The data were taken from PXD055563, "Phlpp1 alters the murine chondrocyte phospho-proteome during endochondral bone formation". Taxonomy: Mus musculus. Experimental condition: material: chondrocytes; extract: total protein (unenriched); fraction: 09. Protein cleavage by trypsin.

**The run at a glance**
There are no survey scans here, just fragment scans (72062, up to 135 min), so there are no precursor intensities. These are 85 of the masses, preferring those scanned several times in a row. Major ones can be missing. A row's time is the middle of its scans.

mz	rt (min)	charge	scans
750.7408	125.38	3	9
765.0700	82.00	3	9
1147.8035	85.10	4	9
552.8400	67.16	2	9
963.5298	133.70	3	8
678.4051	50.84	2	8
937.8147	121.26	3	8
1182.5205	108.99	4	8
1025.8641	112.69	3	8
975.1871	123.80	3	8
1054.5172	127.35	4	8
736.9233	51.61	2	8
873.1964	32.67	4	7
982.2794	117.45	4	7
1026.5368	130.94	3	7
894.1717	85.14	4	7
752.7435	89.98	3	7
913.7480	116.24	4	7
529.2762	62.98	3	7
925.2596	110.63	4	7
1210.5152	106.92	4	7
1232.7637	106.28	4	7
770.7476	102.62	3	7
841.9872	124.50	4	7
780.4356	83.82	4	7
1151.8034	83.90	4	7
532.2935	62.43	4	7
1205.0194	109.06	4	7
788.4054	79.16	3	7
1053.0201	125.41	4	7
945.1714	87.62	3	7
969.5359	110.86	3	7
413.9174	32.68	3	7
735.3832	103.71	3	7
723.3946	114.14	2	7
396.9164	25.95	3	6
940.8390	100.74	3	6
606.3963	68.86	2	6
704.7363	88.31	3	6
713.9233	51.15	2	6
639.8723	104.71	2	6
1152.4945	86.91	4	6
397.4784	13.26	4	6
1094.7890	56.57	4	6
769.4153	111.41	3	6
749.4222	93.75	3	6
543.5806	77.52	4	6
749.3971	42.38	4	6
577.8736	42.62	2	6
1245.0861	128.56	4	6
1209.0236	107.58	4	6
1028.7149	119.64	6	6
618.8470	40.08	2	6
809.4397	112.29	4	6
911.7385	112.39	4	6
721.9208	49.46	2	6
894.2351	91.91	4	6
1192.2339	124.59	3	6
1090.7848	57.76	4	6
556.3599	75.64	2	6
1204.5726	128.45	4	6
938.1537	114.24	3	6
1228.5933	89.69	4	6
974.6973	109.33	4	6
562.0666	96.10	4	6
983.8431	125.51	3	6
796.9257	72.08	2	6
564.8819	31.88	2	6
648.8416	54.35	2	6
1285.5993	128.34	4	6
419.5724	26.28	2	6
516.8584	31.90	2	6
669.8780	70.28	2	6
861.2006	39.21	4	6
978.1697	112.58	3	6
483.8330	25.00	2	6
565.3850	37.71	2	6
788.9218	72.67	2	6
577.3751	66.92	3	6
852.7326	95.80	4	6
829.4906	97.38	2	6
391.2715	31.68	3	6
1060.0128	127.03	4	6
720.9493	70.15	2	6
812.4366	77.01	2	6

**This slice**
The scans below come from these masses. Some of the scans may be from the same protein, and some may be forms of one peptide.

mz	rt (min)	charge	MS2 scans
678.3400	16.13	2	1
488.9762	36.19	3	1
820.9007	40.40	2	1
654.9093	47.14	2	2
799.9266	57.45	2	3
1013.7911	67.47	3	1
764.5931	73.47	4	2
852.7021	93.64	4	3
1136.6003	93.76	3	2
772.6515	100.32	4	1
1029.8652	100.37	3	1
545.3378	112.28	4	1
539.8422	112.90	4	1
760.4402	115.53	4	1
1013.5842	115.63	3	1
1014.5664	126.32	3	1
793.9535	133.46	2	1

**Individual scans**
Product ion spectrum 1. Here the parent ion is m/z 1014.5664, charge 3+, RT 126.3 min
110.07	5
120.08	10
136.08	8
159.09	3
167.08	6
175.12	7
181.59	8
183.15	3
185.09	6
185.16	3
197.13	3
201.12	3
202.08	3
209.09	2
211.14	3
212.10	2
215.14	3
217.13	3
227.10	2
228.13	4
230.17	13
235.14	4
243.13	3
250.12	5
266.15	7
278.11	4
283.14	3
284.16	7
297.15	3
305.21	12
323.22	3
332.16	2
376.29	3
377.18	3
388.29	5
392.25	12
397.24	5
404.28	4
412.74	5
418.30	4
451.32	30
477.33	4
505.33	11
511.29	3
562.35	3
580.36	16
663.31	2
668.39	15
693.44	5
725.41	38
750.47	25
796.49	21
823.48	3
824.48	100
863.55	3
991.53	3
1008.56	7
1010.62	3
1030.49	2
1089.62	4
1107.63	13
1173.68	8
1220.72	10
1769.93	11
Possible peptides:
1. [TMTpro]-SIYGVPSVINSANYVYFLGLEK[TMTpro] [0.99]
From: Geranylgeranyl pyrophosphate synthase (Ggps1, Q9WTN0)
Annotated peaks:
imm(F) 120.08
imm(Y) 136.08
internal PS-H2O 167.08
internal PS 185.09
internal VP 197.13
internal NS 202.08
internal LE-CO 215.14
internal IN 228.13
internal LE 243.13
internal NY-CO 250.12
internal VPS-H2O 266.15
internal NY 278.11
internal VPS 284.16
whole tag 305.21
internal NYV 377.18
b1 392.25
internal PSVI 397.24
y1 451.32
a2 477.33
b2 505.33
internal PSVIN 511.29
y2-H2O 562.35
y2 580.36
b3 668.39
y3 693.44
b4 725.41
y4 750.47
a5 796.49
b5 824.48
y5 863.55
b7 1008.56
y6 1010.62
b8-H2O 1089.62
b8 1107.63
y7 1173.68
b9 1220.72
b14 1769.93

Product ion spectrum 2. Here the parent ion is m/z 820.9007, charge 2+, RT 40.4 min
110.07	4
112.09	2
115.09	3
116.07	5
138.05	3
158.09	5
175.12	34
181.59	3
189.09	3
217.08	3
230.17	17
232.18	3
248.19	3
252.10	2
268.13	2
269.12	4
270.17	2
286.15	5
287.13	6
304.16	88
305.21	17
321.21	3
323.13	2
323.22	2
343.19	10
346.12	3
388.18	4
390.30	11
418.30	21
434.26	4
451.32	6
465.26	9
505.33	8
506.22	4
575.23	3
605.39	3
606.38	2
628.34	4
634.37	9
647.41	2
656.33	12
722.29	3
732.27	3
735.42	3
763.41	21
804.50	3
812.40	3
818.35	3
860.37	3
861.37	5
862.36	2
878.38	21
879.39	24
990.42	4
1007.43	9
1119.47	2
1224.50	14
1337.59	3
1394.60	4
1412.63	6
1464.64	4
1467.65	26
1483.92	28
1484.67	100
Possible peptides:
1. [TMTpro]-ISEEPSTSSDER [0.99]
From: Transcriptional activator GLI3 (Gli3, Q61602)
Annotated peaks:
imm(R-NH3) 112.09
y1-NH3 158.09
y1 175.12
internal ST 189.09
internal SE 217.08
y2-H2O 286.15
y2-NH3 287.13
y2 304.16
whole tag 305.21
internal SEE 346.12
a1 390.30
b1 418.30
b2 505.33
y4 506.22
internal PSTSSD 575.23
a3 606.38
b3 634.37
a4 735.42
b4 763.41
y8-H2O 860.37
y8 878.38
y9 1007.43

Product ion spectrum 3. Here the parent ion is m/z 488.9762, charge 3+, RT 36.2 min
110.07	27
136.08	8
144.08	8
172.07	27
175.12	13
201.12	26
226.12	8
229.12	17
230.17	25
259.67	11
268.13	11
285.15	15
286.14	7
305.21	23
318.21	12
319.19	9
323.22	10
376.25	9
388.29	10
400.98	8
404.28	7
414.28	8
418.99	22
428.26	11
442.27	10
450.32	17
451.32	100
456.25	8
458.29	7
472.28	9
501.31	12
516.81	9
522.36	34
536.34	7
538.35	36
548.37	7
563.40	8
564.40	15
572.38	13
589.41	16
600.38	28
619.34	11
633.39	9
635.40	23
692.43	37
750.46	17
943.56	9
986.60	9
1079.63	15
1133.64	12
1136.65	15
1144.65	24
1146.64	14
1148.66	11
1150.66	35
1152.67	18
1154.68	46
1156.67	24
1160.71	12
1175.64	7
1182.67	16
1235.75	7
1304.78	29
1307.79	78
Possible peptides:
1. [TMTpro]-RGVPTQAK[TMTpro] [0.90]
From: Transforming growth factor beta-1-induced transcript 1 protein (Tgfb1i1, Q62219)
Annotated peaks:
b2++ 259.67
whole tag 305.21
y1 451.32
b6++ 472.28
b2-NH3 501.31
y2 522.36
a3 589.41
b3-NH3 600.38
y3-NH3 633.39
b6 943.56

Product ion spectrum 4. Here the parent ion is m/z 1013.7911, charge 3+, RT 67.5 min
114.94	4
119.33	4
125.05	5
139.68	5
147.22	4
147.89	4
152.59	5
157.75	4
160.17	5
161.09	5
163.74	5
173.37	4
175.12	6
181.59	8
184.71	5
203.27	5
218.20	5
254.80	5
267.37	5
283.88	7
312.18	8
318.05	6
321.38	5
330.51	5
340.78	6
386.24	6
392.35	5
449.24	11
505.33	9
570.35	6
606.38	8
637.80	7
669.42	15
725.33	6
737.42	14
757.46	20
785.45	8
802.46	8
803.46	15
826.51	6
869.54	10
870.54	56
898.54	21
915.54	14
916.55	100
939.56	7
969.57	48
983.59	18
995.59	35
Possible peptides:
1. [TMTpro]-SLTMVEDNEDDDEDGEELLHHHR [0.90]
From: Prelamin-A/C (Lmna, P48678)
Annotated peaks:
y1 175.12
y2 312.18
y3 449.24
b2 505.33
b3 606.38
b4 737.42

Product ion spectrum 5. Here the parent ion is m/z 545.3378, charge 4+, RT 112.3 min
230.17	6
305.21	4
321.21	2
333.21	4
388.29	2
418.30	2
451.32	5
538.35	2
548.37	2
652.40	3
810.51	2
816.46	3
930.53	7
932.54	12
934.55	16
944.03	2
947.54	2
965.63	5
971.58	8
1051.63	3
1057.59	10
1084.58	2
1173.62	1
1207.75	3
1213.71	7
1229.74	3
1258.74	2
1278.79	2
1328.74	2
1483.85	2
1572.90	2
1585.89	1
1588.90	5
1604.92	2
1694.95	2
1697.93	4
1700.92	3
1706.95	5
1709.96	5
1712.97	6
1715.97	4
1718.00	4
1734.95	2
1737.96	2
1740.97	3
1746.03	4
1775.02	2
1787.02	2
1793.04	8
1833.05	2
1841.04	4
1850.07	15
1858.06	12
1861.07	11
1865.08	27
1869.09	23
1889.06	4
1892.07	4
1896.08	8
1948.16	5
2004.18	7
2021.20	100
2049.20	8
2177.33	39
Possible peptides: unidentified

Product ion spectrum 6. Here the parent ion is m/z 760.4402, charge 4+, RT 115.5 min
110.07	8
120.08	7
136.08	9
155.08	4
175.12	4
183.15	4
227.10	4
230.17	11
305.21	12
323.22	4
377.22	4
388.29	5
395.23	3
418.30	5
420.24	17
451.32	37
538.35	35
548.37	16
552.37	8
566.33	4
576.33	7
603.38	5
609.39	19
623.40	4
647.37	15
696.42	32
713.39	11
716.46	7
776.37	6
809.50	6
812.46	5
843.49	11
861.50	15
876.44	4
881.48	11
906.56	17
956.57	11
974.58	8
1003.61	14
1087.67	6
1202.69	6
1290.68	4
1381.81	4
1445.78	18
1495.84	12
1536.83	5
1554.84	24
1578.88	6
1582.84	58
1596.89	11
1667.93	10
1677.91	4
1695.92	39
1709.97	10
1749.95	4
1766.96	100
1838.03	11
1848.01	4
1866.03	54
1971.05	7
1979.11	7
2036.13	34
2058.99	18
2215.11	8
Possible peptides:
1. [TMTpro]-N[Deamidated]GVALTILDQDHIAVLGPPLSASK[TMTpro] [0.99]
From: Nucleolar protein 11 (Nol11, Q8BJW5)
Annotated peaks:
imm(H) 110.07
internal GP 155.08
whole tag 305.21
internal PPLS 395.23
b1 420.24
y1 451.32
y2 538.35
b3 576.33
y3 609.39
b4 647.37
y4 696.42
y5 809.50
b6-H2O 843.49
b6 861.50
y6 906.56
b7-H2O 956.57
b7 974.58
y7 1003.61
b8 1087.67
b9 1202.69
b11 1445.78
a12 1554.84
b12 1582.84
a13 1667.93
b13-H2O 1677.91
b13 1695.92
b14-NH3 1749.95
b14 1766.96
a15 1838.03
b15-H2O 1848.01
b15 1866.03
b16 1979.11
b17 2036.13

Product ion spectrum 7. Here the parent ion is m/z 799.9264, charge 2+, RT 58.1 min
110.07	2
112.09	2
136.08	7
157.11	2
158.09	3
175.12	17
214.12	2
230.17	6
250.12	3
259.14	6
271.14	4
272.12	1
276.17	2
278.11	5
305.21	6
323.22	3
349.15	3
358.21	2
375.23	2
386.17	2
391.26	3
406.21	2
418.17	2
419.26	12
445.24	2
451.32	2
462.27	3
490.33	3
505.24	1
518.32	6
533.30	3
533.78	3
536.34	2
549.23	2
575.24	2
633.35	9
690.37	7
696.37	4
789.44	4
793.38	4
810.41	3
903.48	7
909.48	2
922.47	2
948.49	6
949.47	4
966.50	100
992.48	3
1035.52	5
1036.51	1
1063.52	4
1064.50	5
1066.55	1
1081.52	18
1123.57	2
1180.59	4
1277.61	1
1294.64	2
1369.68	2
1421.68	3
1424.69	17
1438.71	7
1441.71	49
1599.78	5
Possible peptides:
1. [TMTpro]-NVN[Deamidated]GVNYASVTR [0.99]
From: Cathepsin Z (Ctsz, Q9WUU7)
Annotated peaks:
imm(R-NH3) 112.09
imm(Y) 136.08
y1-H2O 157.11
y1-NH3 158.09
y1 175.12
internal VN 214.12
internal NY-CO 250.12
y2-NH3 259.14
internal GVN 271.14
internal VN[Deamidated]G 272.12
y2 276.17
internal NY 278.11
whole tag 305.21
internal NYA 349.15
y3-NH3 358.21
y3 375.23
internal N[Deamidated]GVN 386.17
a1 391.26
b1 419.26
y4-NH3 445.24
y4 462.27
a2 490.33
b2 518.32
y5 533.30
b3 633.35
b4 690.37
y6 696.37
b5 789.44
y7-NH3 793.38
y7 810.41
b6 903.48
y8 909.48
y9-H2O 948.49
y9-NH3 949.47
y9 966.50
y10-H2O 1063.52
y10-NH3 1064.50
b7 1066.55
y10 1081.52
y11 1180.59

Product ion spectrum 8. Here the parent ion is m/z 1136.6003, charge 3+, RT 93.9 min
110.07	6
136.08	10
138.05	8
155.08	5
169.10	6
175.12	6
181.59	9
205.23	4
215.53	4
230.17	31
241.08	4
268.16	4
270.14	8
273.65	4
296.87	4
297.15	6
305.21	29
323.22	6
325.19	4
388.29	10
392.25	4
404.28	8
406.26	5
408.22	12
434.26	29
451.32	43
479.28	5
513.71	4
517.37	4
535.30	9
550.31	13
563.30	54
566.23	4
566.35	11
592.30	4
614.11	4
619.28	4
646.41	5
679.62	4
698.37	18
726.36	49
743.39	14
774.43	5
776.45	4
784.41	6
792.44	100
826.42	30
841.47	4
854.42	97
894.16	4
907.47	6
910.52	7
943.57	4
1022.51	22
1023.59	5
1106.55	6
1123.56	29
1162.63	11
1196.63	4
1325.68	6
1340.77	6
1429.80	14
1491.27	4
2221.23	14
Possible peptides:
1. [TMTpro]-EEYQPATPGLGM[Oxidation]FVEVK[TMTpro]DPEDK[TMTpro] [0.90]
From: Transmembrane emp24 domain-containing protein 9 (Tmed9, Q99KF1)
Annotated peaks:
imm(Y) 136.08
internal PG 155.08
internal PA 169.10
internal PGL 268.16
internal PAT 270.14
internal QPA 297.15
whole tag 305.21
internal PGLG 325.19
a1 406.26
b1 434.26
y1 451.32
a2 535.30
b2 563.30
y2 566.35
a3 698.37
b3 726.36
y4-H2O 774.43
internal EVK[TMTpro]D 776.45
y4 792.44
a4 826.42
b4 854.42
y5 907.47
b6 1022.51
b7 1123.56
y15-CH4SO 2221.23

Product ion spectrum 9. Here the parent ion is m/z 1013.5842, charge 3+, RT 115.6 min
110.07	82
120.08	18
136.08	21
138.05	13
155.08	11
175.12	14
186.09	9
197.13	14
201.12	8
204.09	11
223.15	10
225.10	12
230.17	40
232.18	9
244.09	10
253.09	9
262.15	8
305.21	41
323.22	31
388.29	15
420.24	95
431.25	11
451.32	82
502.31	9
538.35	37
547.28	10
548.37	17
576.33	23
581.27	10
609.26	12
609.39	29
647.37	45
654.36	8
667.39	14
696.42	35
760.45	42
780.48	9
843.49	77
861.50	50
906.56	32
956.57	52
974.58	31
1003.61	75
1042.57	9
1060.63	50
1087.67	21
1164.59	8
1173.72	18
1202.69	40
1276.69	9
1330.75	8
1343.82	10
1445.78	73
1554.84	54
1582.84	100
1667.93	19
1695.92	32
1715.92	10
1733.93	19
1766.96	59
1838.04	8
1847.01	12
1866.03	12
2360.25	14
Same neutral mass as scan 6, at another charge and at about the same time. The peaks in common include that scan's b14, b15, y1, y2, y3, y4, y6 and y7.
Possible peptides:
1. [TMTpro]-N[Deamidated]GVALTILDQDHIAVLGPPLSASK[TMTpro] [0.99]
From: Nucleolar protein 11 (Nol11, Q8BJW5)
Annotated peaks:
imm(H) 110.07
internal GP 155.08
internal LS 201.12
internal DH-CO 225.10
internal DQ 244.09
internal DH 253.09
whole tag 305.21
b1 420.24
y1 451.32
y7++ 502.31
y2 538.35
b3 576.33
y3 609.39
b4 647.37
y4 696.42
b5 760.45
b6-H2O 843.49
b6 861.50
y6 906.56
b7-H2O 956.57
b7 974.58
y7 1003.61
y8 1060.63
b8 1087.67
y9 1173.72
b9 1202.69
b10 1330.75
y11 1343.82
b11 1445.78
a12 1554.84
b12 1582.84
a13 1667.93
b13 1695.92
b14 1766.96
a15 1838.04
b15 1866.03

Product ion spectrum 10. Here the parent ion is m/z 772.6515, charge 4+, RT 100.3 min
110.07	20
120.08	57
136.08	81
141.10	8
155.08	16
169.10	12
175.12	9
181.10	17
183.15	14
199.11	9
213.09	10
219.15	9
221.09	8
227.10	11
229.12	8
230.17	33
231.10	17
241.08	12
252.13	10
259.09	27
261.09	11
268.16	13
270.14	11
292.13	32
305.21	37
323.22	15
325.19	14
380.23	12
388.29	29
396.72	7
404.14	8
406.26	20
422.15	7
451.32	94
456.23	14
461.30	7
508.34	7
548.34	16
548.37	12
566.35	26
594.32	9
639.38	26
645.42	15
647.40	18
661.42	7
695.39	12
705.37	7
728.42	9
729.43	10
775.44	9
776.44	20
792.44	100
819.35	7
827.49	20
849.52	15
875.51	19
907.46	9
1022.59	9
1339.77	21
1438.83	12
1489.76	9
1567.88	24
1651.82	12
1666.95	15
Relative to scan 8, this peptide measures about 320.20 Da lighter. Shared peaks include scan 8's y1, y2, y4 and y5.
Possible peptides:
1. EEYQPATPGLGMFVEVK[TMTpro]DPEDK[TMTpro] [0.99]
From: Transmembrane emp24 domain-containing protein 9 (Tmed9, Q99KF1)
Annotated peaks:
imm(F) 120.08
imm(Y) 136.08
internal PA-CO 141.10
internal PG 155.08
internal PA 169.10
internal TP-H2O 181.10
internal TP 199.11
internal DP 213.09
internal PE 227.10
internal VE 229.12
a2 231.10
b2-H2O 241.08
internal PAT-H2O 252.13
b2 259.09
internal PGL 268.16
internal PAT 270.14
internal YQ 292.13
whole tag 305.21
internal PGLG 325.19
y4++ 396.72
b3-H2O 404.14
b3 422.15
y1 451.32
internal PGLGM 456.23
y2-H2O 548.34
y2 566.35
internal VK[TMTpro]D 647.40
internal EVK[TMTpro] 661.42
y3 695.39
y8-H2O++ 775.44
internal EVK[TMTpro]D 776.44
y4 792.44
b7 819.35
y5 907.46
y6 1339.77
y7 1438.83
y8 1567.88
y9 1666.95

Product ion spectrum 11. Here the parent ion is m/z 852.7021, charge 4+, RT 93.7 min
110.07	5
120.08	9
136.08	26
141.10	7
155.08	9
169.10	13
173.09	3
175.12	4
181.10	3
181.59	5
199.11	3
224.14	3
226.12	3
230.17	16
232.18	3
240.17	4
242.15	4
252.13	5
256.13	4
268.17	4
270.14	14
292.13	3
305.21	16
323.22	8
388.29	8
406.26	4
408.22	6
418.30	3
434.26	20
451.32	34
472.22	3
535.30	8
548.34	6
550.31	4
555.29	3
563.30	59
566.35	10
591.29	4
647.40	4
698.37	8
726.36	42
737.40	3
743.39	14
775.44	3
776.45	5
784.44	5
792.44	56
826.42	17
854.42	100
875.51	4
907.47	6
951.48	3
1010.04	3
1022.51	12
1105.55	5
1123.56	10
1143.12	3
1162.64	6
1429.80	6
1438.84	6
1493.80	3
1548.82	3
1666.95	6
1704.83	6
Same neutral mass as scan 8, in a different charge state and at about the same time. Recurring here: scan 8's b3, b4, b6, b7, y1, y2, y4 and y5.
Possible peptides:
1. [TMTpro]-EEYQPATPGLGM[Oxidation]FVEVK[TMTpro]DPEDK[TMTpro] [0.98]
From: Transmembrane emp24 domain-containing protein 9 (Tmed9, Q99KF1)
Annotated peaks:
imm(F) 120.08
imm(Y) 136.08
internal PA-CO 141.10
internal PG 155.08
internal PA 169.10
internal AT 173.09
internal TP-H2O 181.10
internal TP 199.11
internal QP 226.12
internal PAT-H2O 252.13
internal TPG 256.13
internal PGL 268.17
internal PAT 270.14
internal YQ 292.13
whole tag 305.21
a1 406.26
b1 434.26
y1 451.32
internal PGLGM[Oxidation] 472.22
a2 535.30
y2-H2O 548.34
b2 563.30
y2 566.35
internal VK[TMTpro]D 647.40
a3 698.37
b3 726.36
y8-H2O++ 775.44
internal EVK[TMTpro]D 776.45
y8++ 784.44
y4 792.44
a4 826.42
b4 854.42
y5 907.47
b5 951.48
b6 1022.51
b7-H2O 1105.55
b7 1123.56
y15++ 1143.12
y7 1438.84
y9 1666.95

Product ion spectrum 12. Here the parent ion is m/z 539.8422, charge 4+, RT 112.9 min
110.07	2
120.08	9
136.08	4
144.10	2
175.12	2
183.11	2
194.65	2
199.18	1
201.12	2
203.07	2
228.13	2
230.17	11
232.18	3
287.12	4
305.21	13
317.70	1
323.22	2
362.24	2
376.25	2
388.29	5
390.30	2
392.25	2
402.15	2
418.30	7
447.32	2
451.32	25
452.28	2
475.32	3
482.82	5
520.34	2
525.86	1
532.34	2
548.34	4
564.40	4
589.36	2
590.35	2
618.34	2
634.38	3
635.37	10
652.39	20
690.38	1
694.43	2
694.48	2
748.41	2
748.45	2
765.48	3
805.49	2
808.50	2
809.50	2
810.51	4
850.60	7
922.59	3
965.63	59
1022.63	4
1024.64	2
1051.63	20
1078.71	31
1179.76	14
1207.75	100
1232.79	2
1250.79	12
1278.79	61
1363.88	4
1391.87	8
Possible peptides:
1. [TMTpro]-LK[TMTpro]DLEALLNSK[TMTpro] [0.99]
From: Prelamin-A/C (Lmna, P48678)
Annotated peaks:
internal LN 228.13
whole tag 305.21
y3-H2O++ 317.70
a1 390.30
b1 418.30
y1 451.32
y2-H2O 520.34
internal K[TMTpro]D 548.34
y3-H2O 634.38
y3-NH3 635.37
y3 652.39
y4-NH3 748.45
y4 765.48
b2 850.60
b3 965.63
b4 1078.71
a5 1179.76
b5 1207.75
a6 1250.79
b6 1278.79
a7 1363.88
b7 1391.87

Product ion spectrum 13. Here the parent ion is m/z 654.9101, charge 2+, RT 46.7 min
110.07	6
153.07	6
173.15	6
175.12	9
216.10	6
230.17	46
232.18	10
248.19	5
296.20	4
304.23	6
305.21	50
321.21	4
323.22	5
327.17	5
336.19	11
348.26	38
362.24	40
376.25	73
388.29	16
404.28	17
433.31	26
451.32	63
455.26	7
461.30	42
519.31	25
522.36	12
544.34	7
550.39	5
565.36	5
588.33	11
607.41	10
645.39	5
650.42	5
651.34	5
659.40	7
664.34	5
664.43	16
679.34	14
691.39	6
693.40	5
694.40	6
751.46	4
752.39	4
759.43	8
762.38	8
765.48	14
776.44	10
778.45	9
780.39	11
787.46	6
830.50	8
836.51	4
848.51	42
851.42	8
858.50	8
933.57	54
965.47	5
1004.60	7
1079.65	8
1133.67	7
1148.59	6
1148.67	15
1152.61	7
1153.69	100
Compared with scan 3, this peptide measures about 156.10 Da lighter. Recurring here: that scan's y1 and y2. Shifted by that mass: that scan's b6 to 787.46 (b5 here).
Possible peptides:
1. [TMTpro]-GVPTQAK[TMTpro] [0.99]
From: Transforming growth factor beta-1-induced transcript 1 protein (Tgfb1i1, Q62219)
Annotated peaks:
whole tag 305.21
internal PTQ 327.17
b1 362.24
a2 433.31
y1 451.32
b2 461.30
y2 522.36
y3 650.42
b4 659.40
y4 751.46
b5 787.46
y5-H2O 830.50
y5 848.51
b6 858.50

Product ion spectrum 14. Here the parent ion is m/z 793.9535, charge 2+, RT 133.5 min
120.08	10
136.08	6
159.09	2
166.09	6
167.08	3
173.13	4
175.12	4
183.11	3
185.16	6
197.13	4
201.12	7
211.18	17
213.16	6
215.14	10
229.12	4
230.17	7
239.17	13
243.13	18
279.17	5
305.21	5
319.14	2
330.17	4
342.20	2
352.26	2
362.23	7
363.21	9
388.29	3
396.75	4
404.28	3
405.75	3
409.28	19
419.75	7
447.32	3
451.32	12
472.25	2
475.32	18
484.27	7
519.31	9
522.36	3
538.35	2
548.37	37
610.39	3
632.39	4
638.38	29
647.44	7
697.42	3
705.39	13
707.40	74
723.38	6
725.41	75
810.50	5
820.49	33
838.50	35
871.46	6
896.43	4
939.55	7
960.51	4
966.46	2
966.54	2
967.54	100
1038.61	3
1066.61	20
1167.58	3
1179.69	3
Possible peptides:
1. [TMTpro]-GLYSIEVLELF [0.99]
From: Nucleolar protein 11 (Nol11, Q8BJW5)
Annotated peaks:
imm(F) 120.08
imm(Y) 136.08
y1 166.09
internal SI-CO 173.13
internal SI-H2O 183.11
internal VL-CO 185.16
internal SI 201.12
internal VL 213.16
internal IE-CO 215.14
internal EV 229.12
internal IE 243.13
y2 279.17
whole tag 305.21
internal SIE 330.17
internal IEV 342.20
b1 362.23
a2 447.32
b2 475.32
a3 610.39
b3 638.38
a4 697.42
b4-H2O 707.40
b4 725.41
a5 810.50
b5-H2O 820.49
b5 838.50
a6 939.55
b6 967.54
a7 1038.61
b7 1066.61
b8 1179.69

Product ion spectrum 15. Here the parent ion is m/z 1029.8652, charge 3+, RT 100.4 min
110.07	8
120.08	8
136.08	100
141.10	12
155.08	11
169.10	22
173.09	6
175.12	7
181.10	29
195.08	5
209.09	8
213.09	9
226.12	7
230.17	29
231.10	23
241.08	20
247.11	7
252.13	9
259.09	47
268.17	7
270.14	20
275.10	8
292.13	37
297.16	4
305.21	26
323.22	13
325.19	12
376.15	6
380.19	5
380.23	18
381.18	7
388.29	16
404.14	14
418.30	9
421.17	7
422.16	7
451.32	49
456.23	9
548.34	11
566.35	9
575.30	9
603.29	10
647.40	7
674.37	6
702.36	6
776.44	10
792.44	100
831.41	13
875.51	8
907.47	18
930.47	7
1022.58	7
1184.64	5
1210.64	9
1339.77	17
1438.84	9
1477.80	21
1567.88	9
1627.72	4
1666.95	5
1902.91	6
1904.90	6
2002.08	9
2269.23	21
Same neutral mass as scan 10, in a different charge state and at about the same time. Shared peaks include scan 10's y1, y2, y4, y5, y6, y7, y8 and y9.
Possible peptides:
1. EEYQPATPGLGMFVEVK[TMTpro]DPEDK[TMTpro] [0.99]
From: Transmembrane emp24 domain-containing protein 9 (Tmed9, Q99KF1)
Annotated peaks:
imm(F) 120.08
imm(Y) 136.08
internal PA-CO 141.10
internal PG 155.08
internal PA 169.10
internal AT 173.09
internal DP 213.09
internal QP 226.12
a2 231.10
b2-H2O 241.08
internal PAT-H2O 252.13
b2 259.09
internal PGL 268.17
internal PAT 270.14
internal YQ 292.13
internal QPA 297.16
whole tag 305.21
internal PGLG 325.19
b3-H2O 404.14
internal EYQ 421.17
b3 422.16
y1 451.32
internal PGLGM 456.23
y2-H2O 548.34
y2 566.35
internal PGLGMF 603.29
internal VK[TMTpro]D 647.40
internal EVK[TMTpro]D 776.44
y4 792.44
y5 907.47
y6 1339.77
y7 1438.84
y8 1567.88
y9 1666.95
y12 2002.08
y15 2269.23

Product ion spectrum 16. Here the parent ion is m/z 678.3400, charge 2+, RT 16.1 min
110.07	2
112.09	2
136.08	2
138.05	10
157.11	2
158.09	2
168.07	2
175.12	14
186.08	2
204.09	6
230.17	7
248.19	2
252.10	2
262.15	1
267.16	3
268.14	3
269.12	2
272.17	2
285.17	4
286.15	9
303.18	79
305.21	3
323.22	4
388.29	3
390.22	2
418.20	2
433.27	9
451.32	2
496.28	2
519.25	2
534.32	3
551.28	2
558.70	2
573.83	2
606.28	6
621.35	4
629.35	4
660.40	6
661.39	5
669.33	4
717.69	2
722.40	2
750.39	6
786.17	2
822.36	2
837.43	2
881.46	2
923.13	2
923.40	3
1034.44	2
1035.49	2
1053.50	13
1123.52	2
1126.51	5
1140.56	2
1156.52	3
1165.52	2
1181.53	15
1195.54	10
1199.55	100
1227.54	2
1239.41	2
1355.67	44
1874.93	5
Possible peptides:
1. [TMTpro]-QTSESTN[Deamidated]QR [0.99]
From: Transmembrane emp24 domain-containing protein 9 (Tmed9, Q99KF1)
Annotated peaks:
imm(R-NH3) 112.09
y1-H2O 157.11
y1-NH3 158.09
y1 175.12
y2-H2O 285.17
y2-NH3 286.15
y2 303.18
whole tag 305.21
y3 418.20
b1 433.27
y4 519.25
b2 534.32
y5 606.28
b3 621.35
precursor-H2O++ 669.33
a4 722.40
b4 750.39
y7 822.36
b5 837.43
y8 923.40
b7-H2O 1035.49
b7 1053.50
precursor 1355.67

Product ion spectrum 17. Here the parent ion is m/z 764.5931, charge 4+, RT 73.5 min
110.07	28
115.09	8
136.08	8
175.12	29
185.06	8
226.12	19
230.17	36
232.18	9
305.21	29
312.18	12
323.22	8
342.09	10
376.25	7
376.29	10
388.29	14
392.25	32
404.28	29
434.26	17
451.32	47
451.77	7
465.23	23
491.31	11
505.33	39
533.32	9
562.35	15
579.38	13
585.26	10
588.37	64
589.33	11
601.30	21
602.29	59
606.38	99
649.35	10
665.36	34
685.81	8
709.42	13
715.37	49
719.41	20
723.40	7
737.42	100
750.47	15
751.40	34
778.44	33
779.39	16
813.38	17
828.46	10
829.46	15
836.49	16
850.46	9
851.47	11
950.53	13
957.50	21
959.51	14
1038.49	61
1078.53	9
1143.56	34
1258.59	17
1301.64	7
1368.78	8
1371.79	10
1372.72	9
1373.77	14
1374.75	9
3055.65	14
Compared with scan 4, the neutral mass is about 15.99 Da heavier. The peaks in common include that scan's b2, b3, b4, y1 and y2. Moved by the same mass: that scan's y3 to 465.23.
Possible peptides:
1. [TMTpro]-SLTMVEDNEDDDEDGEELLHH[Oxidation]HR [0.75]
2. another sequence or form [0.25]
From: Prelamin-A/C (Lmna, P48678), if the peptide is right
Annotated peaks:
imm(H) 110.07
y1 175.12
whole tag 305.21
y2 312.18
b1 392.25
y3 465.23
b2 505.33
y4-NH3 585.26
b3-H2O 588.37
y4 602.29
b3 606.38
y11-NH3++ 685.81
a4 709.42
y5 715.37
b4-H2O 719.41
b4 737.42
y6 828.46
b5 836.49
y7 957.50
y9 1143.56
y10 1258.59

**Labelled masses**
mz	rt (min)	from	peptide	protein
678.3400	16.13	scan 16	[TMTpro]-QTSESTN[Deamidated]QR	Tmed9
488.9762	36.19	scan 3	[TMTpro]-RGVPTQAK[TMTpro]	Tgfb1i1
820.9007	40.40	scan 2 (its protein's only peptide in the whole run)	[TMTpro]-ISEEPSTSSDER	Gli3 (rests on one peptide)
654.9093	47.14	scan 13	[TMTpro]-GVPTQAK[TMTpro]	Tgfb1i1
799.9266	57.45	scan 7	[TMTpro]-NVN[Deamidated]GVNYASVTR	Ctsz
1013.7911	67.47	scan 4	[TMTpro]-SLTMVEDNEDDDEDGEELLHHHR	Lmna
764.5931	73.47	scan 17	[TMTpro]-SLTMVEDNEDDDEDGEELLHH[Oxidation]HR (uncertain)	Lmna, if the peptide is right
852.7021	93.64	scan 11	[TMTpro]-EEYQPATPGLGM[Oxidation]FVEVK[TMTpro]DPEDK[TMTpro]	Tmed9
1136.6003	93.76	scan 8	[TMTpro]-EEYQPATPGLGM[Oxidation]FVEVK[TMTpro]DPEDK[TMTpro]	Tmed9
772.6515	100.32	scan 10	EEYQPATPGLGMFVEVK[TMTpro]DPEDK[TMTpro]	Tmed9
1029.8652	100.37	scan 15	EEYQPATPGLGMFVEVK[TMTpro]DPEDK[TMTpro]	Tmed9
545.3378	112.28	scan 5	unknown	-
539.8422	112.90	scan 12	[TMTpro]-LK[TMTpro]DLEALLNSK[TMTpro]	Lmna
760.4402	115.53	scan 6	[TMTpro]-N[Deamidated]GVALTILDQDHIAVLGPPLSASK[TMTpro]	Nol11
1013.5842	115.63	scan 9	[TMTpro]-N[Deamidated]GVALTILDQDHIAVLGPPLSASK[TMTpro]	Nol11
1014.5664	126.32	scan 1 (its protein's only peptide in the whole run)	[TMTpro]-SIYGVPSVINSANYVYFLGLEK[TMTpro]	Ggps1 (rests on one peptide)
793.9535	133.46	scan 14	[TMTpro]-GLYSIEVLELF	Nol11

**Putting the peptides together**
- Scans 3 and 13: 2 peptides of Transforming growth factor beta-1-induced transcript 1 protein (Tgfb1i1, Q62219). These scans cover residues 218-225 of its 461 residues.
- Scans 4 and 12: 2 peptides of Prelamin-A/C (Lmna, P48678). These scans cover residues 134-144 and 546-568 of its 665 residues. Scan 17 may belong here too.
- Scans 6, 9 and 14: 2 peptides of Nucleolar protein 11 (Nol11, Q8BJW5). These scans cover residues 261-284 and 713-723 of its 723 residues.
- Scans 8, 10, 11, 15 and 16: 2 peptides of Transmembrane emp24 domain-containing protein 9 (Tmed9, Q99KF1). These scans cover residues 74-95 and 194-202 of its 235 residues.